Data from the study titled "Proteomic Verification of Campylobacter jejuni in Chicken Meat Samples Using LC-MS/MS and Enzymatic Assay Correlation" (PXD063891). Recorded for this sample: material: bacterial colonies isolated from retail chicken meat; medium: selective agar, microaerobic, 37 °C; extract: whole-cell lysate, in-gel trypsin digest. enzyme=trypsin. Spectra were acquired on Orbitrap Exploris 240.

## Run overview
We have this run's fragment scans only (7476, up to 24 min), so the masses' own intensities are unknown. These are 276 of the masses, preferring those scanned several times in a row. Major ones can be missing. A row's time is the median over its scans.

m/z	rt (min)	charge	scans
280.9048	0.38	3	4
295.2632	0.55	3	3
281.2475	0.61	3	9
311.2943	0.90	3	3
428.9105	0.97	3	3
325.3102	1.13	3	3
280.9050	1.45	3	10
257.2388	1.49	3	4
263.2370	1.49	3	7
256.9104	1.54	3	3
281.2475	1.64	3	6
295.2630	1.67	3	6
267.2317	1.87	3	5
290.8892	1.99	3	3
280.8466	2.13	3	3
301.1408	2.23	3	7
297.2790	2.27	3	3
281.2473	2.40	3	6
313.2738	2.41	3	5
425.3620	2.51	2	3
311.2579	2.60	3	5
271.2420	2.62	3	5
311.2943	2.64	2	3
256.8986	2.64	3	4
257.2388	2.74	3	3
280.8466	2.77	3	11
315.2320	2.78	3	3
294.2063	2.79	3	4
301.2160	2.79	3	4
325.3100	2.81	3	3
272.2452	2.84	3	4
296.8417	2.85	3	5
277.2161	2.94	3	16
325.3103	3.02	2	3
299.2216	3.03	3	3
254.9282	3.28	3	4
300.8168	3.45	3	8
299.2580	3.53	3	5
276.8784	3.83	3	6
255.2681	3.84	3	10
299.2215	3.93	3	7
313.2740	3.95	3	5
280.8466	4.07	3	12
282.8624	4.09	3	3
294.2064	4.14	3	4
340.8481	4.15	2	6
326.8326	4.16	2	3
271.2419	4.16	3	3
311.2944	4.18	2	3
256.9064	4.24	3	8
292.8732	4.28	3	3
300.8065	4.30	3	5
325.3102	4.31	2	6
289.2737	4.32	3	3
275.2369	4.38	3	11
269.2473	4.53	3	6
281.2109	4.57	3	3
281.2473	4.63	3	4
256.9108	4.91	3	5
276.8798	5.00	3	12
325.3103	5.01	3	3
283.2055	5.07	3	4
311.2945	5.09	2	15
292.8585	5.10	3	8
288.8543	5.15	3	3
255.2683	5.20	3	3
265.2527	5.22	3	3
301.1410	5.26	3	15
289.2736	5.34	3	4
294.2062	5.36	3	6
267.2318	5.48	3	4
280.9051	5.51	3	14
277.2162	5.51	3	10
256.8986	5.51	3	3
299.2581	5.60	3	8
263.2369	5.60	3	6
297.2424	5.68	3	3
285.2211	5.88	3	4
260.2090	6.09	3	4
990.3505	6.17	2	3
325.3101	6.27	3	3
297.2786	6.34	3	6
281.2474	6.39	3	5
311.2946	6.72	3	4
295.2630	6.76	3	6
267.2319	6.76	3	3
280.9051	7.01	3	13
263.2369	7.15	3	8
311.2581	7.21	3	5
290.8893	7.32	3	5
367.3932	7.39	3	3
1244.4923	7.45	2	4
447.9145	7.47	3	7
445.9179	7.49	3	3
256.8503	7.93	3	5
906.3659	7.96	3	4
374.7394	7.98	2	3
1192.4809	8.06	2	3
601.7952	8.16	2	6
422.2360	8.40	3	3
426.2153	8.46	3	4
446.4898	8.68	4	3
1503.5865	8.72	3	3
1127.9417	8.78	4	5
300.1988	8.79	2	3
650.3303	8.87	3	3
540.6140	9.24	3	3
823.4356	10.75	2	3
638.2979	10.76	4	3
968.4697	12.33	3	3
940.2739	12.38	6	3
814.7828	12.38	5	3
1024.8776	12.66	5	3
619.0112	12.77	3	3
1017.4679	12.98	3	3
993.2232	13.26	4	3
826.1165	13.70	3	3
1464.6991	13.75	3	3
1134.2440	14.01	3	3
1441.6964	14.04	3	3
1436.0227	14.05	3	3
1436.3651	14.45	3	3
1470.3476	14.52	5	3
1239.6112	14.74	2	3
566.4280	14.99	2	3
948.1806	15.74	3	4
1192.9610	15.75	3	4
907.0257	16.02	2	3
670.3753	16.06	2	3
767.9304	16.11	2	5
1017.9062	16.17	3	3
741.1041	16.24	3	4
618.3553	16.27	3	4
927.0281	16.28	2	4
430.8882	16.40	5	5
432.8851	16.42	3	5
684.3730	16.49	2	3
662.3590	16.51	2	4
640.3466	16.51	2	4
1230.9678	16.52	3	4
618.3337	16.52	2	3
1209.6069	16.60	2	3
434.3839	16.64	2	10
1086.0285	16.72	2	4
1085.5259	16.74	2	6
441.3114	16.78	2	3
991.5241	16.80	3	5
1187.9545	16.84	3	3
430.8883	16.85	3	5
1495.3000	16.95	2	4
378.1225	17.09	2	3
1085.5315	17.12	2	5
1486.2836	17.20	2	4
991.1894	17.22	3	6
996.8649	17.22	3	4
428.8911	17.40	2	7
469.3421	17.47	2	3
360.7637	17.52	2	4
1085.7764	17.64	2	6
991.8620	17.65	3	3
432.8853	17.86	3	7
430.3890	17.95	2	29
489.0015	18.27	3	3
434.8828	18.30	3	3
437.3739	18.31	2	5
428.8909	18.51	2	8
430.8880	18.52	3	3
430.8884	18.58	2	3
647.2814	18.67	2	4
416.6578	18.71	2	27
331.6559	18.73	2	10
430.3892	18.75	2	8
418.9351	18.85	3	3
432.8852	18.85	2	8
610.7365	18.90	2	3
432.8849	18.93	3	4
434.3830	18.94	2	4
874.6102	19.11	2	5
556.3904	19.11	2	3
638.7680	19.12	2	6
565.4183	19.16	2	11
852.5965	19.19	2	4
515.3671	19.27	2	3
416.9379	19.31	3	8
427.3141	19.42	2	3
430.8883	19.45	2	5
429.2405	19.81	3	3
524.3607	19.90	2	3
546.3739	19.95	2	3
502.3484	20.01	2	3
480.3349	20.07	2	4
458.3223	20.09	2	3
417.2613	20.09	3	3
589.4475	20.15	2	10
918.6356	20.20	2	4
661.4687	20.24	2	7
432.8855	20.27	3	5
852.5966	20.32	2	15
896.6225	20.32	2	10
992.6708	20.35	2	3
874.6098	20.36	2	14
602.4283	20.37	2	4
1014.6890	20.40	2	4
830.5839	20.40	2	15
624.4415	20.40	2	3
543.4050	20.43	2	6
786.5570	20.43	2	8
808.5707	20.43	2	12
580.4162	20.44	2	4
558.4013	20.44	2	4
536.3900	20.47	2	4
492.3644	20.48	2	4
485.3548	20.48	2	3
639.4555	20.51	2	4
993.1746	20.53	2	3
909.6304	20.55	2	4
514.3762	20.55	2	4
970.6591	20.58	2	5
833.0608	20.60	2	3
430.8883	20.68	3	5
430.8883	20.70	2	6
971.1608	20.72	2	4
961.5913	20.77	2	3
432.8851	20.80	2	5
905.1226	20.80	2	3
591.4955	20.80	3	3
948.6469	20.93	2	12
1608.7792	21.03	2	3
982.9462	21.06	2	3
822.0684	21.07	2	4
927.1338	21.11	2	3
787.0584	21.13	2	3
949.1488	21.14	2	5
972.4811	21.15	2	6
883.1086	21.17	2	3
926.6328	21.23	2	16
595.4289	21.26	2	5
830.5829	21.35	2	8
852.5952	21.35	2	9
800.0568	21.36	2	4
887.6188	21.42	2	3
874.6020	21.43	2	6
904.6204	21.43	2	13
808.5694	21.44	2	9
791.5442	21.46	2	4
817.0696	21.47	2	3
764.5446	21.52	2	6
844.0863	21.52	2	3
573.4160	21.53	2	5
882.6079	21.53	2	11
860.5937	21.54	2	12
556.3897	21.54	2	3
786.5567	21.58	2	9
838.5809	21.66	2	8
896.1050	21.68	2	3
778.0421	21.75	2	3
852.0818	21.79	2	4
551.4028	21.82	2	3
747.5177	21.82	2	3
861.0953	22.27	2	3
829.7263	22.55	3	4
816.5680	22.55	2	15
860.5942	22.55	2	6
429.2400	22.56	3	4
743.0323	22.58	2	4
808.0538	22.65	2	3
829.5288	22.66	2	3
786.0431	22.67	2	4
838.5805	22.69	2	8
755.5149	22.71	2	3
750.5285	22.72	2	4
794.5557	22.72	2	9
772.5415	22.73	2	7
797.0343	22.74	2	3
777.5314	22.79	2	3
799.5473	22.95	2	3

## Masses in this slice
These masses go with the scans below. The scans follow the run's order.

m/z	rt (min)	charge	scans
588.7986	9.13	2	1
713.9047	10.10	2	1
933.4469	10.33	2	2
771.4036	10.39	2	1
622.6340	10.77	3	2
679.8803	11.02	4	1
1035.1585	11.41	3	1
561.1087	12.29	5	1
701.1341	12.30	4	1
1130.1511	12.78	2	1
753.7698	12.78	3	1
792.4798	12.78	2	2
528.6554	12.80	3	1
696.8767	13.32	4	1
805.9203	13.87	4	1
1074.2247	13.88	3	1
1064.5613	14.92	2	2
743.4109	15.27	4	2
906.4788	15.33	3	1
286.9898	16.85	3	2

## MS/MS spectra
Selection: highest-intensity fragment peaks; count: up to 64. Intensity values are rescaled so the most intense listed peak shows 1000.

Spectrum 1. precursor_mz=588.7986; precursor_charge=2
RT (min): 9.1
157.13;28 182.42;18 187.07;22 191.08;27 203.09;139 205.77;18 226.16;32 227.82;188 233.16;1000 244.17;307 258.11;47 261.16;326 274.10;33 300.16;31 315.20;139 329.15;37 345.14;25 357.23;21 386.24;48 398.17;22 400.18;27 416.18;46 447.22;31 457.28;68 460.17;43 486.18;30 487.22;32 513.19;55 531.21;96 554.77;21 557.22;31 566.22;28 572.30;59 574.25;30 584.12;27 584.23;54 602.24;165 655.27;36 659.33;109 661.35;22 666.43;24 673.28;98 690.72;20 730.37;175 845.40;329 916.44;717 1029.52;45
Fragment ions:
internal AD	187.07
y(2)-H2O+	226.16
a(2)+	233.16
y(2)+	244.17
internal ADA	258.11
b(2)+	261.16
internal DAS	274.10
internal LAD	300.16
y(3)+	315.20
internal DAAA	329.15
internal ADAS	345.14
y(4)+	386.24
b(4)+	447.22
y(5)+	457.28
y(6)+	572.30
y(7)+	659.33
y(8)+	730.37
y(9)+	845.40
y(10)+	916.44
y(11)+	1029.52
Proposed peptides: {"FLADASDAAAPK": "very strong, 99%"}

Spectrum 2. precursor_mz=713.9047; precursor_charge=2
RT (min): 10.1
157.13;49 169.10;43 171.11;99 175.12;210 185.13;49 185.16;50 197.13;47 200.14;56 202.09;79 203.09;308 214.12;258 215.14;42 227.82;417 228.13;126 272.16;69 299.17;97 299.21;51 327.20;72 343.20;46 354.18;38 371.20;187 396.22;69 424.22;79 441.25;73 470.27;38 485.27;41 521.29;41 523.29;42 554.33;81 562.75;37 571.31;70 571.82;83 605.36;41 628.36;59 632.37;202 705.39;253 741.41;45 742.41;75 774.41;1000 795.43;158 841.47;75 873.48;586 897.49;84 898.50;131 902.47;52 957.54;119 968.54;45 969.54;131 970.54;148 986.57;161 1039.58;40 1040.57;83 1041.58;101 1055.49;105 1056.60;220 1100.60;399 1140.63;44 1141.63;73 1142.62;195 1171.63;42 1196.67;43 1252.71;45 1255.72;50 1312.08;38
Fragment ions:
internal AI-CO	157.13
y(1)+	175.12
internal AI	185.13
internal VP	197.13
internal IN-CO	200.14
b(3)+	214.12
internal IN	228.13
internal AIN	299.17
a(4)+	299.21
b(4)+	327.20
b(5)-NH3+	424.22
b(5)+	441.25
y(10)-NH3++	485.27
b(6)+	554.33
precursor-NH3++	705.39
y(8)+	774.41
y(9)+	873.48
y(10)-NH3+	969.54
y(10)-NH3+ iso1	970.54
y(10)+	986.57
y(11)+	1100.60
y(12)-NH3+	1196.67
Proposed peptides: {"AAAINIVPTTTGAAR": "strong, 90%"}

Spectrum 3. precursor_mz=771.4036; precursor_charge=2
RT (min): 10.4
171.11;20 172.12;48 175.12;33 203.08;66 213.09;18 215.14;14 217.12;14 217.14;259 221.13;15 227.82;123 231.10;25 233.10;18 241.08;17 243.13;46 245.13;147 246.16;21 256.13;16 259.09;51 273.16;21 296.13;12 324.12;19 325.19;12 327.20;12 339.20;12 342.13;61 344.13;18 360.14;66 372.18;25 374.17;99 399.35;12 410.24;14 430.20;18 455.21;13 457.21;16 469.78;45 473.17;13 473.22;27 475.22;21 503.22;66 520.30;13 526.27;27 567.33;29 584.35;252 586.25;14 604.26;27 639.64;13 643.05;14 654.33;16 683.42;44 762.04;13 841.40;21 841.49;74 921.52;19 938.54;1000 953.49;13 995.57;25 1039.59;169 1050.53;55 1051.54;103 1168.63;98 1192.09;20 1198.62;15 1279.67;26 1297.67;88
Fragment ions:
y(1)+	175.12
internal ET-H2O	213.09
internal LE-CO	215.14
a(2)+	217.14
internal ET	231.10
internal EE-H2O	241.08
internal LE	243.13
b(2)+	245.13
y(2)+	246.16
internal PAS	256.13
internal EE	259.09
internal VPQ	325.19
internal PQI	339.20
internal EET-H2O	342.13
internal EET	360.14
internal LEE	372.18
b(3)+	374.17
internal PQIA	410.24
y(9)++	469.78
internal LEET	473.22
a(4)+	475.22
b(4)+	503.22
y(10)++	520.30
y(5)-NH3+	567.33
y(5)+	584.35
b(5)-H2O+	586.25
b(5)+	604.26
y(6)+	683.42
y(8)+	841.49
y(9)-NH3+	921.52
y(9)+	938.54
y(10)+	1039.59
y(11)+	1168.63
y(12)-H2O+	1279.67
y(12)+	1297.67
Proposed peptides: {"MLEETPASVPQIAR": "very strong, 99%"}

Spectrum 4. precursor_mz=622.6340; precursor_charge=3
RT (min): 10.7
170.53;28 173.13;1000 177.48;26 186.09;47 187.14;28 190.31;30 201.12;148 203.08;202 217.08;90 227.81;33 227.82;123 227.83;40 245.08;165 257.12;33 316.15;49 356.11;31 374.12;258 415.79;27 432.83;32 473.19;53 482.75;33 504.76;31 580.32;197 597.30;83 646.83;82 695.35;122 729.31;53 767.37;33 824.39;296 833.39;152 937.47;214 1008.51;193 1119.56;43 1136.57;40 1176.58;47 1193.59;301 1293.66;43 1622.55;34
Fragment ions:
a(2)+	173.13
internal GQ	186.09
b(2)+	201.12
internal DE-CO	217.08
internal DE	245.08
internal GQA	257.12
b(3)+	316.15
internal DEE-H2O	356.11
internal DEE	374.12
internal DEEV	473.19
y(9)++	504.76
y(5)+	580.32
y(11)++	597.30
y(12)++	646.83
y(6)+	695.35
y(7)+	824.39
y(15)++	833.39
y(8)+	937.47
y(9)+	1008.51
y(10)+	1136.57
y(11)+	1193.59
Proposed peptides: {"SIDEEVGQAIEDGYRKG": "very strong, 99%"}

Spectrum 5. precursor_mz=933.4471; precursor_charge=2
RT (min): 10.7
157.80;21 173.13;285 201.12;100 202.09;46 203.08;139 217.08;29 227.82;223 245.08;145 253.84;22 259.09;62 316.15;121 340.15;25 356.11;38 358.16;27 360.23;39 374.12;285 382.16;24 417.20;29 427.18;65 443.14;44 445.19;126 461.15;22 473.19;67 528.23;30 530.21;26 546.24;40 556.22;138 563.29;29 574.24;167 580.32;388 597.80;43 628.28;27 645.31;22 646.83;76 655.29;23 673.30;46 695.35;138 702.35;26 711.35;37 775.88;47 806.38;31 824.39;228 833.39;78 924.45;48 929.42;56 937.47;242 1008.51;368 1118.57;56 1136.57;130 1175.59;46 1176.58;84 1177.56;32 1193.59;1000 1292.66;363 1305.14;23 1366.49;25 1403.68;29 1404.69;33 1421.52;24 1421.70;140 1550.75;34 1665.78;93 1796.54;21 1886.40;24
Same neutral mass as scan 4, at another charge and at about the same time. Shared peaks include that scan's y(6)+, y(7)+, y(8)+, y(9)+, y(10)+, y(11)+, y(12)++ and y(15)++.
Fragment ions:
a(2)+	173.13
b(2)+	201.12
internal DE-CO	217.08
internal DE	245.08
internal EE	259.09
b(3)+	316.15
internal IDE-H2O	340.15
internal DEE-H2O	356.11
internal IDE	358.16
y(3)+	360.23
internal DEE	374.12
a(4)+	417.20
b(4)-H2O+	427.18
b(4)+	445.19
internal DEEV	473.19
a(5)+	546.24
b(5)-H2O+	556.22
y(5)-NH3+	563.29
b(5)+	574.24
y(5)+	580.32
a(6)+	645.31
y(12)++	646.83
b(6)-H2O+	655.29
b(6)+	673.30
y(6)+	695.35
y(13)-H2O++	702.35
y(13)++	711.35
y(14)++	775.88
y(7)-H2O+	806.38
y(7)+	824.39
y(15)++	833.39
precursor-H2O++	924.45
b(9)+	929.42
y(8)+	937.47
y(9)+	1008.51
y(10)-H2O+	1118.57
y(10)+	1136.57
y(11)-H2O+	1175.59
y(11)+	1193.59
y(12)+	1292.66
y(13)-H2O+	1403.68
y(13)-H2O+ iso1	1404.69
y(13)+	1421.70
y(14)+	1550.75
y(15)+	1665.78
Proposed peptides: {"SIDEEVGQAIEDGYRKG": "very strong, 99%"}

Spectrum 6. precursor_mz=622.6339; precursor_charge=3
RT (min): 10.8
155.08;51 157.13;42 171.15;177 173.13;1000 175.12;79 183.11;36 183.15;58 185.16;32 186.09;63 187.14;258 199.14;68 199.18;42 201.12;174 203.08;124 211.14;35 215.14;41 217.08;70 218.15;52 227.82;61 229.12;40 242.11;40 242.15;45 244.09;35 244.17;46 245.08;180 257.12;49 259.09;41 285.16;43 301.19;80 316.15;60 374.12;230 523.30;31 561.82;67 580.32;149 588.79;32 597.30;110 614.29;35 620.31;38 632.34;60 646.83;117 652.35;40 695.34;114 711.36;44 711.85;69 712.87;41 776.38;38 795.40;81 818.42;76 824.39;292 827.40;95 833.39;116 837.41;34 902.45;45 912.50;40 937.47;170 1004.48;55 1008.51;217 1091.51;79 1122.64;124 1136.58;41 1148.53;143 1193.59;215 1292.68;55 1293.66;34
Same neutral mass as scan 5, in a different charge state and at about the same time. Shared peaks include that scan's y(7)+, y(8)+, y(9)+, y(10)+, y(11)+, y(12)++, y(13)++ and y(15)++.
Fragment ions:
a(2)+	173.13
b(2)-H2O+	183.11
internal GQ	186.09
b(2)+	201.12
internal DE-CO	217.08
internal ID	229.12
internal DE	245.08
internal GQA	257.12
internal EE	259.09
internal VGQ	285.16
b(3)+	316.15
internal DEE	374.12
y(4)+	523.30
y(5)+	580.32
y(11)-NH3++	588.79
y(11)++	597.30
y(12)++	646.83
y(6)+	695.34
y(13)++	711.36
y(7)+	824.39
y(15)++	833.39
y(8)+	937.47
y(9)+	1008.51
y(10)+	1136.58
y(11)+	1193.59
Proposed peptides: {"SIDEEVGQAIEDGYRKG": "very strong, 99%"}

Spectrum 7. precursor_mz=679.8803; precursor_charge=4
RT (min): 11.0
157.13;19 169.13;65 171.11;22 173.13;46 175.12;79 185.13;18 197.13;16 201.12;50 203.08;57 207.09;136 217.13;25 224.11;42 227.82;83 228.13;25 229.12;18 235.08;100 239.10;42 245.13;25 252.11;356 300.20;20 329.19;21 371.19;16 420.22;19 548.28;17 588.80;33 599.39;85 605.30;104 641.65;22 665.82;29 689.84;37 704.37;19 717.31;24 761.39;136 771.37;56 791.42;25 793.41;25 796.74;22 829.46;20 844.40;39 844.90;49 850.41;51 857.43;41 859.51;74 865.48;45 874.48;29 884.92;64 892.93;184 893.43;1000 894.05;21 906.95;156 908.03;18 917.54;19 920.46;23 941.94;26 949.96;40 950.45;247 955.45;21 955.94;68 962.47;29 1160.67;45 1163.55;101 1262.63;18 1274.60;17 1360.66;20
Fragment ions:
y(1)+	175.12
y(4)+	420.22
y(5)+	548.28
y(6)+	605.30
y(7)+	704.37
y(8)+	761.39
b(18)++	865.48
y(9)+	874.48
Proposed peptides: {"VKVTVLGEKELAAGGYGGLIGVGQGSTR": "strong, 90%"}

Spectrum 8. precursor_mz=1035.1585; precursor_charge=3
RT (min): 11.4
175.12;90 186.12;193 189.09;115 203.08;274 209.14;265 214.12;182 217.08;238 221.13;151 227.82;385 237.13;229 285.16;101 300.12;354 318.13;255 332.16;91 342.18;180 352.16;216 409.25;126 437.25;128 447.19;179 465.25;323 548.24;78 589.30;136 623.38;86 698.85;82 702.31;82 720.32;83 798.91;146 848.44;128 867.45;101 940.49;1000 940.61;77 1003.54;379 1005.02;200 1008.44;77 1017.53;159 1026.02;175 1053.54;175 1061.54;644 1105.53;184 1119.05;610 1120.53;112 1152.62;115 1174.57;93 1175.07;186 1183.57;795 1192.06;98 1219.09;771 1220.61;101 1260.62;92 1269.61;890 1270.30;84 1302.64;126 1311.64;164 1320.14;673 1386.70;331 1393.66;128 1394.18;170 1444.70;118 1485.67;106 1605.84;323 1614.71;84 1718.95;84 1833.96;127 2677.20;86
Fragment ions:
y(1)+	175.12
a(2)+	189.09
b(2)+	217.08
b(3)-H2O+	300.12
b(3)+	318.13
b(4)-H2O+	447.19
b(5)-H2O+	548.24
y(11)++	698.85
b(7)-H2O+	720.32
y(13)++	798.91
y(14)++	848.44
y(16)++	940.49
y(18)++	1061.54
y(19)++	1119.05
y(20)-H2O++	1174.57
y(20)-H2O++ iso1	1175.07
y(20)++	1183.57
y(21)++	1219.09
y(22)++	1269.61
y(23)++	1320.14
y(24)++	1393.66
Proposed peptides: {"SETFTTAEDNQPSVSIQVFQGEREFTR": "very strong, 99%"}

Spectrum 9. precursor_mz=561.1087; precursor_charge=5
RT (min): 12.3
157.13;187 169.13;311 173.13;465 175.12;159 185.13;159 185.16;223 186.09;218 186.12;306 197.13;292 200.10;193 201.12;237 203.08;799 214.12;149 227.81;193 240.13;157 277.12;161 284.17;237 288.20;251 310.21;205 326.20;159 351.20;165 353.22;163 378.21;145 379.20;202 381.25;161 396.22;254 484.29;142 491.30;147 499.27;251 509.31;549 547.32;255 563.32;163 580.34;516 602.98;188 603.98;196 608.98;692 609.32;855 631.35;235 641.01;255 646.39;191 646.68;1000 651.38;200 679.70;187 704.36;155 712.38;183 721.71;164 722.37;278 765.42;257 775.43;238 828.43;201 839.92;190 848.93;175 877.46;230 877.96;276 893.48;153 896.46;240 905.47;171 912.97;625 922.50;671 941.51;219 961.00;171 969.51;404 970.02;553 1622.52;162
Fragment ions:
b(2)+	200.10
y(2)+	284.17
internal PVL	310.21
b(4)-H2O+	378.21
b(4)-NH3+	379.20
internal APVL	381.25
b(4)+	396.22
b(5)-H2O+	491.30
y(7)++	499.27
b(5)+	509.31
b(6)-NH3+	563.32
b(6)+	580.34
y(15)+++	608.98
y(15)+++ iso1	609.32
y(16)+++	646.68
b(7)+	651.38
y(17)+++	679.70
y(5)+	722.37
b(8)+	765.42
y(14)++	877.46
y(14)++ iso1	877.96
y(15)++	912.97
y(16)-NH3++	961.00
y(16)++	969.51
y(16)++ iso1	970.02
Proposed peptides: {"QAPVLAANVLAALRGETEFKQYFHK": "very strong, 99%"}

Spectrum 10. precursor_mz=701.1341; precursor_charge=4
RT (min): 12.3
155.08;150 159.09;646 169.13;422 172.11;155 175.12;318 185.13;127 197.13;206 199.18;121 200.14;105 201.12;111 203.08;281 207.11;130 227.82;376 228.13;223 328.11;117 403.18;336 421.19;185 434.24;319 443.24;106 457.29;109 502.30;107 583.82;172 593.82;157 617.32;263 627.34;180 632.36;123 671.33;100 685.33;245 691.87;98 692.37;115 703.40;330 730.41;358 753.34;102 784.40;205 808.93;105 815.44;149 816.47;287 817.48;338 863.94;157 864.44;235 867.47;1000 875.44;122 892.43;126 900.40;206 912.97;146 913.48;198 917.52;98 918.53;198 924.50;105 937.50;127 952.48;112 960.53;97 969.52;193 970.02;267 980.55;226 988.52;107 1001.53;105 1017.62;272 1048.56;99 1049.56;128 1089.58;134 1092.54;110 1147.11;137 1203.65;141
Fragment ions:
a(2)+	172.11
y(15)++	912.97
y(15)++ iso1	913.48
y(16)++	969.52
y(16)++ iso1	970.02
y(20)++	1147.11
y(21)++	1203.65
Proposed peptides: {"QAPVLAANVLAALRGETEFKQYFHK": "weak, 60%"}

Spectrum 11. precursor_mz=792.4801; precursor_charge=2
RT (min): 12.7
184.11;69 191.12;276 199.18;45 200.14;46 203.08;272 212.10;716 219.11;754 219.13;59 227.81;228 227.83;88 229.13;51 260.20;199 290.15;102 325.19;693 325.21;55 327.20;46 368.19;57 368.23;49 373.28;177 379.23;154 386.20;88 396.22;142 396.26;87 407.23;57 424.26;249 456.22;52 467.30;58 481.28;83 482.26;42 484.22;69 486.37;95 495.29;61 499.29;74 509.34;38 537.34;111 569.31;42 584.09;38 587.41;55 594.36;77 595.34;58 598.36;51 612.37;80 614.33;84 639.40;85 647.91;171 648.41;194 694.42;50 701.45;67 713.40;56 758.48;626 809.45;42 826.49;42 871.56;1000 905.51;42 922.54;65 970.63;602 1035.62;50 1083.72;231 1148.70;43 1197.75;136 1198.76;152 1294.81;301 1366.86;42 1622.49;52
Fragment ions:
internal PN-CO	184.11
a(2)+	191.12
internal PN	212.10
b(2)+	219.11
y(2)+	260.20
b(3)+	290.15
internal PNL	325.19
internal NLV	327.20
y(3)+	373.28
internal LGNT	386.20
internal APNL	396.22
internal PNLV	424.26
b(5)-NH3+	484.22
y(4)+	486.37
internal PNLVL	537.34
y(5)+	587.41
internal PNLVLG	594.36
b(6)+	614.33
y(12)-NH3++	639.40
y(12)++	647.91
y(12)++ iso1	648.41
y(6)+	701.45
b(7)+	713.40
y(7)+	758.48
b(8)-NH3+	809.45
b(8)+	826.49
y(8)+	871.56
y(9)+	970.63
y(10)+	1083.72
y(11)+	1197.75
y(11)+ iso1	1198.76
y(12)+	1294.81
Proposed peptides: {"FAAPNLVLGNTIILK": "very strong, 99%"}

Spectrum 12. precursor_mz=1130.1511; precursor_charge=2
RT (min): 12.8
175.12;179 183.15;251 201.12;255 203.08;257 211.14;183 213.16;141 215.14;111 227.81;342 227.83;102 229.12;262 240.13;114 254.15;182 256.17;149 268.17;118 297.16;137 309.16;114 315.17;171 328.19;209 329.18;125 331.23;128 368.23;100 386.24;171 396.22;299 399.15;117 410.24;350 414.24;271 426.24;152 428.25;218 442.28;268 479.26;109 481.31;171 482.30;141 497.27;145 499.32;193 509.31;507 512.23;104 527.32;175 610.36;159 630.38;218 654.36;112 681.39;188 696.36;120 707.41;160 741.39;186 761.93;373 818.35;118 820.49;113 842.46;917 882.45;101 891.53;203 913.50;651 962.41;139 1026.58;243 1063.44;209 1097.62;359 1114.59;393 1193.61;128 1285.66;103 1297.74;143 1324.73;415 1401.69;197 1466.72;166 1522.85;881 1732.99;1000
Fragment ions:
internal PL-CO	183.15
y(2)-NH3+	201.12
internal PL	211.14
b(3)-H2O+	254.15
internal VGV	256.17
internal LPG	268.17
internal GTVG	315.17
internal GATV	329.18
y(3)+	331.23
internal PDGE	399.15
b(5)-H2O+	410.24
internal PGATV	426.24
b(5)+	428.25
internal PGATVA	497.27
a(6)+	499.32
b(6)-H2O+	509.31
internal PDGEI	512.23
b(6)+	527.32
y(6)+	630.38
y(16)++	761.93
y(8)+	842.46
b(10)+	891.53
y(9)+	913.50
y(10)+	1026.58
y(11)+	1097.62
y(13)+	1297.74
y(16)+	1522.85
y(18)+	1732.99
Proposed peptides: {"IGTVGVPLPGATVAIAPDGEILAK": "strong, 90%"}

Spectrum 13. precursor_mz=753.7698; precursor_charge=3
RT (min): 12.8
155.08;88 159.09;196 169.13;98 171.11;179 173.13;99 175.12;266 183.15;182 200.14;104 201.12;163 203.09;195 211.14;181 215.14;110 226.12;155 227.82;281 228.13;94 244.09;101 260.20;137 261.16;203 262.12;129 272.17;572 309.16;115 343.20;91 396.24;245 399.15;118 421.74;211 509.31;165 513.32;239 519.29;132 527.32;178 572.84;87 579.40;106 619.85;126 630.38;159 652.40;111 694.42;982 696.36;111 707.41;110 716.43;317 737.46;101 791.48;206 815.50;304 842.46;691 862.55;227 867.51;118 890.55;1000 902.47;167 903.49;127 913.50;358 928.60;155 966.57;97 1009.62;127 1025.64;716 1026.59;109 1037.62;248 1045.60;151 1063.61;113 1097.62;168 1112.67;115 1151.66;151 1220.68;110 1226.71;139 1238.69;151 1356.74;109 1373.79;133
The same neutral mass as scan 12, at another charge and at about the same time. Shared peaks include that scan's b(6)+, y(6)+, y(8)+, y(9)+, y(10)+ and y(11)+.
Fragment ions:
b(2)+	171.11
y(2)-H2O+	200.14
y(2)-NH3+	201.12
internal PGA	226.12
internal ATVA	343.20
internal PDGE	399.15
y(8)++	421.74
b(6)-H2O+	509.31
b(6)+	527.32
y(6)+	630.38
b(8)+	737.46
y(8)+	842.46
y(9)+	913.50
y(10)+	1026.59
b(12)-H2O+	1045.60
b(12)+	1063.61
y(11)+	1097.62
Proposed peptides: {"IGTVGVPLPGATVAIAPDGEILAK": "strong, 90%"}

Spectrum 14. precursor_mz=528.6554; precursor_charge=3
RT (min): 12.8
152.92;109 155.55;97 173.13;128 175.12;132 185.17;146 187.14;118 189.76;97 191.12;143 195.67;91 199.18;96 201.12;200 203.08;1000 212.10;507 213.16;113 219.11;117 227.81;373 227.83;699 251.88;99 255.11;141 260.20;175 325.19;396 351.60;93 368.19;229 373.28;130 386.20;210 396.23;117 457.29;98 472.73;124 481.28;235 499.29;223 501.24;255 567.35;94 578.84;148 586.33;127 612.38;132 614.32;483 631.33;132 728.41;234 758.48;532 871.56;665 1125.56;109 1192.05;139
The same neutral mass as scan 11, in a different charge state and at about the same time. Shared peaks include that scan's b(2)+, b(6)+, y(2)+, y(3)+, y(7)+ and y(8)+.
Fragment ions:
y(3)++	187.14
a(2)+	191.12
b(2)+	219.11
y(2)+	260.20
internal PNL	325.19
y(3)+	373.28
internal LGNT	386.20
internal APNL	396.23
b(5)+	501.24
a(6)+	586.33
b(6)+	614.32
y(7)+	758.48
y(8)+	871.56
Proposed peptides: {"FAAPNLVLGNTIILK": "very strong, 99%"}

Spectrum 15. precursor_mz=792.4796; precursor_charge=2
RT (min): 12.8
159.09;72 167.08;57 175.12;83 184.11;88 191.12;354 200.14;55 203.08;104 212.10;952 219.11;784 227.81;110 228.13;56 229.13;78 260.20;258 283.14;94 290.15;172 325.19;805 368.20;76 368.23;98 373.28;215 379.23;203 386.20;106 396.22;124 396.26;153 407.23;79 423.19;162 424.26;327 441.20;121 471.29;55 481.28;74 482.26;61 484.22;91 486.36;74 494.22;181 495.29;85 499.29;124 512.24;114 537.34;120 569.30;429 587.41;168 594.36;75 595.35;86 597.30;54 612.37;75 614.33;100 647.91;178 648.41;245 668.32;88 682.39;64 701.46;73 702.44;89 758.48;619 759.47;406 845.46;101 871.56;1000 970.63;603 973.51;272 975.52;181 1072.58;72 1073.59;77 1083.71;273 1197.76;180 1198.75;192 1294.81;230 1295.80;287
The same neutral mass as scan 14, in a different charge state and at about the same time. The peaks in common include scan 14's b(2)+, b(6)+, y(2)+, y(3)+, y(7)+ and y(8)+.
Fragment ions:
internal PN-CO	184.11
a(2)+	191.12
internal NL-CO	200.14
internal PN	212.10
b(2)+	219.11
internal NL	228.13
y(2)+	260.20
internal APN	283.14
b(3)+	290.15
internal PNL	325.19
y(3)+	373.28
internal LGNT	386.20
internal APNL	396.22
internal PNLV	424.26
b(5)-NH3+	484.22
y(4)+	486.36
internal PNLVL	537.34
y(5)+	587.41
internal PNLVLG	594.36
b(6)-NH3+	597.30
b(6)+	614.33
y(12)++	647.91
y(12)++ iso1	648.41
y(6)+	701.46
y(7)+	758.48
y(8)+	871.56
y(9)+	970.63
y(10)+	1083.71
y(11)+	1197.76
y(11)+ iso1	1198.75
y(12)+	1294.81
y(12)+ iso1	1295.80
Proposed peptides: {"FAAPNLVLGNTIILK": "very strong, 99%"}

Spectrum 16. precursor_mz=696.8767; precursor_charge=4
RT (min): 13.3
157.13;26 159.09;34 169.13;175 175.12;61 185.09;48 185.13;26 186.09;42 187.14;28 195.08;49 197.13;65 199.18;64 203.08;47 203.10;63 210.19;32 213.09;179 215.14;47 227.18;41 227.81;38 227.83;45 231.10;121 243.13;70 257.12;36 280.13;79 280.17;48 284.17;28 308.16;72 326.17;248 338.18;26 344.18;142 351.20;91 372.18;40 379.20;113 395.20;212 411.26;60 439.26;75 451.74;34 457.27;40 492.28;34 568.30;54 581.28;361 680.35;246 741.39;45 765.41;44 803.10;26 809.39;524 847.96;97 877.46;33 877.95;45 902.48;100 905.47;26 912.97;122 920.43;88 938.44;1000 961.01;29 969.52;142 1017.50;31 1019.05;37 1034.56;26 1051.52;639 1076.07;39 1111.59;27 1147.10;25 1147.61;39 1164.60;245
Compared with scan 9, this peptide measures about 17.03 Da lighter. The peaks in common include that scan's y(2)+, y(14)++, y(15)++ and y(16)++. Moved by the same mass: that scan's b(4)+ to 379.20, b(5)+ to 492.28.
Fragment ions:
b(3)+	280.13
y(2)+	284.17
a(4)+	351.20
b(4)+	379.20
b(5)+	492.28
y(19)+++	741.39
y(14)++	877.46
y(14)++ iso1	877.95
y(15)++	912.97
y(16)-NH3++	961.01
y(16)++	969.52
y(17)++	1019.05
y(18)++	1076.07
y(19)++	1111.59
y(20)++	1147.10
y(20)++ iso1	1147.61
Proposed peptides: {"(pyro)-QAPVLAANVLAALRGETEFKQYFHK": "strong, 90%"}
Likely interfering peptide: ETLLEEVWGYR (2+), giving y(1)+ 175.12, b(2)+ 231.10, y(2)+ 338.18, b(3)+ 344.18, y(3)+ 395.20, b(4)+ 457.27, y(4)+ 581.28, y(5)+ 680.35, y(6)+ 809.39, y(7)+ 938.44, y(8)+ 1051.52, y(9)+ 1164.60

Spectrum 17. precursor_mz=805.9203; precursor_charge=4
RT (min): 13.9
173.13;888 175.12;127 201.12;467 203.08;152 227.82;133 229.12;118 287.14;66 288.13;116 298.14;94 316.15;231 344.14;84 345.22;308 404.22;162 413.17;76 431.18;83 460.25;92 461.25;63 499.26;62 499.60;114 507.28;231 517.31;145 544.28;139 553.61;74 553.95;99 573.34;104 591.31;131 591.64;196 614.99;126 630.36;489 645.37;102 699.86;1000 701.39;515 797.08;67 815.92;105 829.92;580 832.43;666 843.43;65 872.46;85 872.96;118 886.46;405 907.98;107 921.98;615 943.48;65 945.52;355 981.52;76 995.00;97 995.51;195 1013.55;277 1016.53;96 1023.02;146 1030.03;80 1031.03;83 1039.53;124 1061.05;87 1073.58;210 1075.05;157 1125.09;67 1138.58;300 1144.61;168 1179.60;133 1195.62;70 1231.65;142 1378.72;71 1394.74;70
Fragment ions:
y(1)+	175.12
internal LD-CO	201.12
internal MA	203.08
internal LD	229.12
internal SAQ	287.14
y(3)+	345.22
y(4)+	460.25
b(13)+++	499.26
b(8)++	507.28
b(14)+++	553.61
b(14)+++ iso1	553.95
y(5)+	573.34
b(15)+++	591.31
b(15)+++ iso1	591.64
b(16)+++	614.99
y(6)+	630.36
b(12)++	699.86
y(7)+	701.39
b(21)+++	797.08
b(14)++	829.92
y(8)+	832.43
b(15)++	886.46
b(16)++	921.98
y(9)+	945.52
b(17)++	995.51
b(8)+	1013.55
b(18)-H2O++	1030.03
y(10)+	1073.58
b(20)++	1138.58
y(11)+	1144.61
y(12)+	1231.65
y(13)+	1378.72
Proposed peptides: {"RLEFRVPDPSSNPYLAFSAQLMAGLDGIR": "very strong, 99%"}

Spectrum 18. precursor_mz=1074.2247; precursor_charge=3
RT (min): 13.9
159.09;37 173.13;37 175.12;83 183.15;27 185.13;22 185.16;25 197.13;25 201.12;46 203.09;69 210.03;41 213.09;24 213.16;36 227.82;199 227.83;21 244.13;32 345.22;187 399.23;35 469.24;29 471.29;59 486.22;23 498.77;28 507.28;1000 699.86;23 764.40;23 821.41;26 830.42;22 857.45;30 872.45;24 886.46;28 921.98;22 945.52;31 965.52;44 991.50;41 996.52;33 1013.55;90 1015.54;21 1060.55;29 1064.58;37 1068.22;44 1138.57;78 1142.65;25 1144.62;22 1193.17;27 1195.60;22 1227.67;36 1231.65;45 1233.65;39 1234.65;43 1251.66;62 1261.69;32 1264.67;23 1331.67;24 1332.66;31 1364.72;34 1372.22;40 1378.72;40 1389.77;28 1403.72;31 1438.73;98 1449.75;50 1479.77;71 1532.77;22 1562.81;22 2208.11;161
The same neutral mass as scan 17, in a different charge state and at about the same time. Recurring here: that scan's b(16)++, b(20)++, y(1)+, y(3)+, y(9)+, y(11)+, y(12)+ and y(13)+.
Fragment ions:
y(1)+	175.12
internal LA	185.13
internal VP	197.13
internal MA	203.09
internal PD	213.09
y(3)+	345.22
b(3)+	399.23
b(8)-NH3++	498.77
b(8)++	507.28
b(12)++	699.86
b(14)-NH3++	821.41
b(15)++	886.46
b(16)++	921.98
y(9)+	945.52
b(8)-NH3+	996.52
b(8)+	1013.55
precursor-H2O+++	1068.22
b(20)++	1138.57
y(11)+	1144.62
y(12)+	1231.65
y(13)+	1378.72
b(26)++	1438.73
y(14)+	1449.75
y(28)++	1532.77
y(21)+	2208.11
Proposed peptides: {"RLEFRVPDPSSNPYLAFSAQLMAGLDGIR": "strong, 90%"}

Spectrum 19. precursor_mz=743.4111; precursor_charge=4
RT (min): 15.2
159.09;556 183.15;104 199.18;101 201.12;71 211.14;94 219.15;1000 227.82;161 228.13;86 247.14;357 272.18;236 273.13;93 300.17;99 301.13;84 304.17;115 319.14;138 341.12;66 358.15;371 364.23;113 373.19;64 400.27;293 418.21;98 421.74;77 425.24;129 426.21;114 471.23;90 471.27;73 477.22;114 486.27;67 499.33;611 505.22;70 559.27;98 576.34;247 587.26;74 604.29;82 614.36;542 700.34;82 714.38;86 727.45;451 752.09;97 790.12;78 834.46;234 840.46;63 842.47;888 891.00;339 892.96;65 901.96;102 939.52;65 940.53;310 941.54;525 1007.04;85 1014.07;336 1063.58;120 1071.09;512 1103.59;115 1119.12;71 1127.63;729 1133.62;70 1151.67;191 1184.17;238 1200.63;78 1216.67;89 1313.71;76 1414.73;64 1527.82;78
Fragment ions:
imm(W)	159.09
internal PL-CO	183.15
internal PL	211.14
a(2)+	219.15
internal LN	228.13
b(2)+	247.14
internal WI-CO	272.18
internal NW-CO	273.13
internal WI	300.17
internal NW	301.13
b(3)+	304.17
internal FGN	319.14
internal GNW	358.15
y(6)++	364.23
internal RDT	373.19
y(3)+	400.27
b(4)+	418.21
y(7)++	421.74
internal PLVD	425.24
internal GNWI	471.23
y(8)++	471.27
y(4)+	499.33
internal FGNW	505.22
y(10)++	576.34
b(5)-NH3+	587.26
b(5)+	604.29
y(5)+	614.36
b(6)-NH3+	700.34
y(6)+	727.45
y(20)+++	752.09
y(15)++	834.46
y(7)+	842.47
y(16)++	891.00
b(16)-NH3++	901.96
y(17)++	940.53
y(8)+	941.54
b(18)-NH3++	1007.04
y(18)++	1014.07
y(19)++	1071.09
y(20)-NH3++	1119.12
y(20)++	1127.63
y(10)+	1151.67
y(21)++	1184.17
Proposed peptides: {"VFGNWILNFVLGRDTSPLVDLDVPRK": "very strong, 99%"}

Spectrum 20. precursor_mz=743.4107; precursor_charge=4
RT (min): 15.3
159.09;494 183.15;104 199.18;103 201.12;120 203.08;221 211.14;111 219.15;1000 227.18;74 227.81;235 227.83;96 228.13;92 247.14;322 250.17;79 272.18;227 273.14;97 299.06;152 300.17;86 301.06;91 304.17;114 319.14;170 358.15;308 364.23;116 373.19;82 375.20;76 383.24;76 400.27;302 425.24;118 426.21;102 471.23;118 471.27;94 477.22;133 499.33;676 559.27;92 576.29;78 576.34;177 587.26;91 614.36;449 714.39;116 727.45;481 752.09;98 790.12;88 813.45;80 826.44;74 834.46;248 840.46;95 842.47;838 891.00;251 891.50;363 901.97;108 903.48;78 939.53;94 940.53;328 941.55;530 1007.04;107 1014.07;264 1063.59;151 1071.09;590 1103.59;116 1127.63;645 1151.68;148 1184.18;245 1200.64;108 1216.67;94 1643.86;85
The same precursor as scan 19 and at about the same time. Recurring here: that scan's y(15)++, y(16)++, y(17)++, y(18)++, y(19)++, y(20)++, y(20)+++ and y(21)++.
Fragment ions:
imm(W)	159.09
internal PL-CO	183.15
internal IL-CO	199.18
internal PL	211.14
a(2)+	219.15
internal IL	227.18
internal LN	228.13
b(2)+	247.14
y(4)++	250.17
internal WI-CO	272.18
internal WI	300.17
b(3)+	304.17
internal FGN	319.14
internal GNW	358.15
y(6)++	364.23
internal LNF	375.20
y(3)-NH3+	383.24
y(3)+	400.27
internal PLVD	425.24
internal GNWI	471.23
y(8)++	471.27
y(4)+	499.33
y(10)++	576.34
b(5)-NH3+	587.26
y(5)+	614.36
y(19)+++	714.39
y(6)+	727.45
y(20)+++	752.09
y(15)++	834.46
y(7)+	842.47
y(16)++	891.00
y(16)++ iso1	891.50
b(16)-NH3++	901.97
y(17)++	940.53
y(8)+	941.55
b(18)-NH3++	1007.04
y(18)++	1014.07
y(19)++	1071.09
y(20)++	1127.63
y(10)+	1151.68
y(21)++	1184.18
Proposed peptides: {"VFGNWILNFVLGRDTSPLVDLDVPRK": "very strong, 99%"}

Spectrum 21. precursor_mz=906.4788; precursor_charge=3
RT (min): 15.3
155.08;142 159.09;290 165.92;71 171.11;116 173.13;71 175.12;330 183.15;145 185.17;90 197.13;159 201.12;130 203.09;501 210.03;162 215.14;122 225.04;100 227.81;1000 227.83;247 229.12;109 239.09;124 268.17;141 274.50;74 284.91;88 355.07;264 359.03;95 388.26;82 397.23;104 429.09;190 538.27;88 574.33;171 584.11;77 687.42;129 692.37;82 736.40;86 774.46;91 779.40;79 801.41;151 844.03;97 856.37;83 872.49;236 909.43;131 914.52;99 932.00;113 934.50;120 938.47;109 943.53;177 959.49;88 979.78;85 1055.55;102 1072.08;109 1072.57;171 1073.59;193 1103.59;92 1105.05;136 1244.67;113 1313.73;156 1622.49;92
Fragment ions:
b(2)-H2O+	155.08
imm(W)	159.09
y(1)+	175.12
internal PIW	397.23
y(5)+	574.33
y(6)+	687.42
y(8)+	872.49
y(9)+	943.53
y(10)-NH3+	1055.55
y(10)+	1072.57
y(13)+	1313.73
Proposed peptides: {"ATEPAYYLPIWVGAIEANALSIAQR": "strong, 90%"}

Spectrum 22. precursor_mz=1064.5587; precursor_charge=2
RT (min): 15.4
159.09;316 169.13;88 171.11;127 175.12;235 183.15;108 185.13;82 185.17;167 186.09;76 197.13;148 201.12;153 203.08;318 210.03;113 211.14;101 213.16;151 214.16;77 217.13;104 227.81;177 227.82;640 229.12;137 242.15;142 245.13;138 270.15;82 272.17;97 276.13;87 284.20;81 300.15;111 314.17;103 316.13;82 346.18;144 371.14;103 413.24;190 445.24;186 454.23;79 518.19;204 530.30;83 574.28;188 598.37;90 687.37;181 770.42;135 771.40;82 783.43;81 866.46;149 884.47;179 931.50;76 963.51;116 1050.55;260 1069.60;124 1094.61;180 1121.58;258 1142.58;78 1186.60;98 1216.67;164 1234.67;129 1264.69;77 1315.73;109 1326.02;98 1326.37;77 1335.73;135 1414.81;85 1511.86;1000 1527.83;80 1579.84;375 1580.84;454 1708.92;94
Fragment ions:
imm(W)	159.09
y(1)+	175.12
y(2)+	272.17
b(3)-H2O+	371.14
b(4)+	518.19
internal PVVFS	530.30
y(6)+	598.37
y(8)+	770.42
y(11)+	1069.60
y(12)+	1216.67
y(13)+	1315.73
y(14)+	1414.81
y(15)+	1511.86
Proposed peptides: {"DSWEVPVVFSVLGDLGGVPR": "very strong, 99%"}

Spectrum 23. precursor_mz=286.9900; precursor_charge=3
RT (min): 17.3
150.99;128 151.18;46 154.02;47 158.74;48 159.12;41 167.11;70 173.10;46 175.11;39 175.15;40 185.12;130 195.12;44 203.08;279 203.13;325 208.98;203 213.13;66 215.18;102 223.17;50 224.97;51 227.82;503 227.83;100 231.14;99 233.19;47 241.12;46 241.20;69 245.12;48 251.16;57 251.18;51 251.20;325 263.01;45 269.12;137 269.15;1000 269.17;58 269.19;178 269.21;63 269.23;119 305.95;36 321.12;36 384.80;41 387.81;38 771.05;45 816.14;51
Fragment ions: no ion series assigned
Proposed peptides: none found

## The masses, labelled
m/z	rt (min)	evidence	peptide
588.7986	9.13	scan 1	FLADASDAAAPK
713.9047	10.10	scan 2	AAAINIVPTTTGAAR
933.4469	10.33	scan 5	SIDEEVGQAIEDGYRKG
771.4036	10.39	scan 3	MLEETPASVPQIAR
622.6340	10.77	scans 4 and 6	SIDEEVGQAIEDGYRKG
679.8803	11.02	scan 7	VKVTVLGEKELAAGGYGGLIGVGQGSTR
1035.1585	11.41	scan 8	SETFTTAEDNQPSVSIQVFQGEREFTR
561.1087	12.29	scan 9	QAPVLAANVLAALRGETEFKQYFHK
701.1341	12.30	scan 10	QAPVLAANVLAALRGETEFKQYFHK (uncertain)
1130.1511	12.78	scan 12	IGTVGVPLPGATVAIAPDGEILAK
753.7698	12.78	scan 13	IGTVGVPLPGATVAIAPDGEILAK
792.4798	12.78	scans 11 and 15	FAAPNLVLGNTIILK
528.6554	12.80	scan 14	FAAPNLVLGNTIILK
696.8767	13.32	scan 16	(pyro)-QAPVLAANVLAALRGETEFKQYFHK
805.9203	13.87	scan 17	RLEFRVPDPSSNPYLAFSAQLMAGLDGIR
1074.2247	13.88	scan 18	RLEFRVPDPSSNPYLAFSAQLMAGLDGIR
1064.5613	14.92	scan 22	DSWEVPVVFSVLGDLGGVPR
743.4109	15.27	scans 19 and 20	VFGNWILNFVLGRDTSPLVDLDVPRK
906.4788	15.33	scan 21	ATEPAYYLPIWVGAIEANALSIAQR
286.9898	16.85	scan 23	not assigned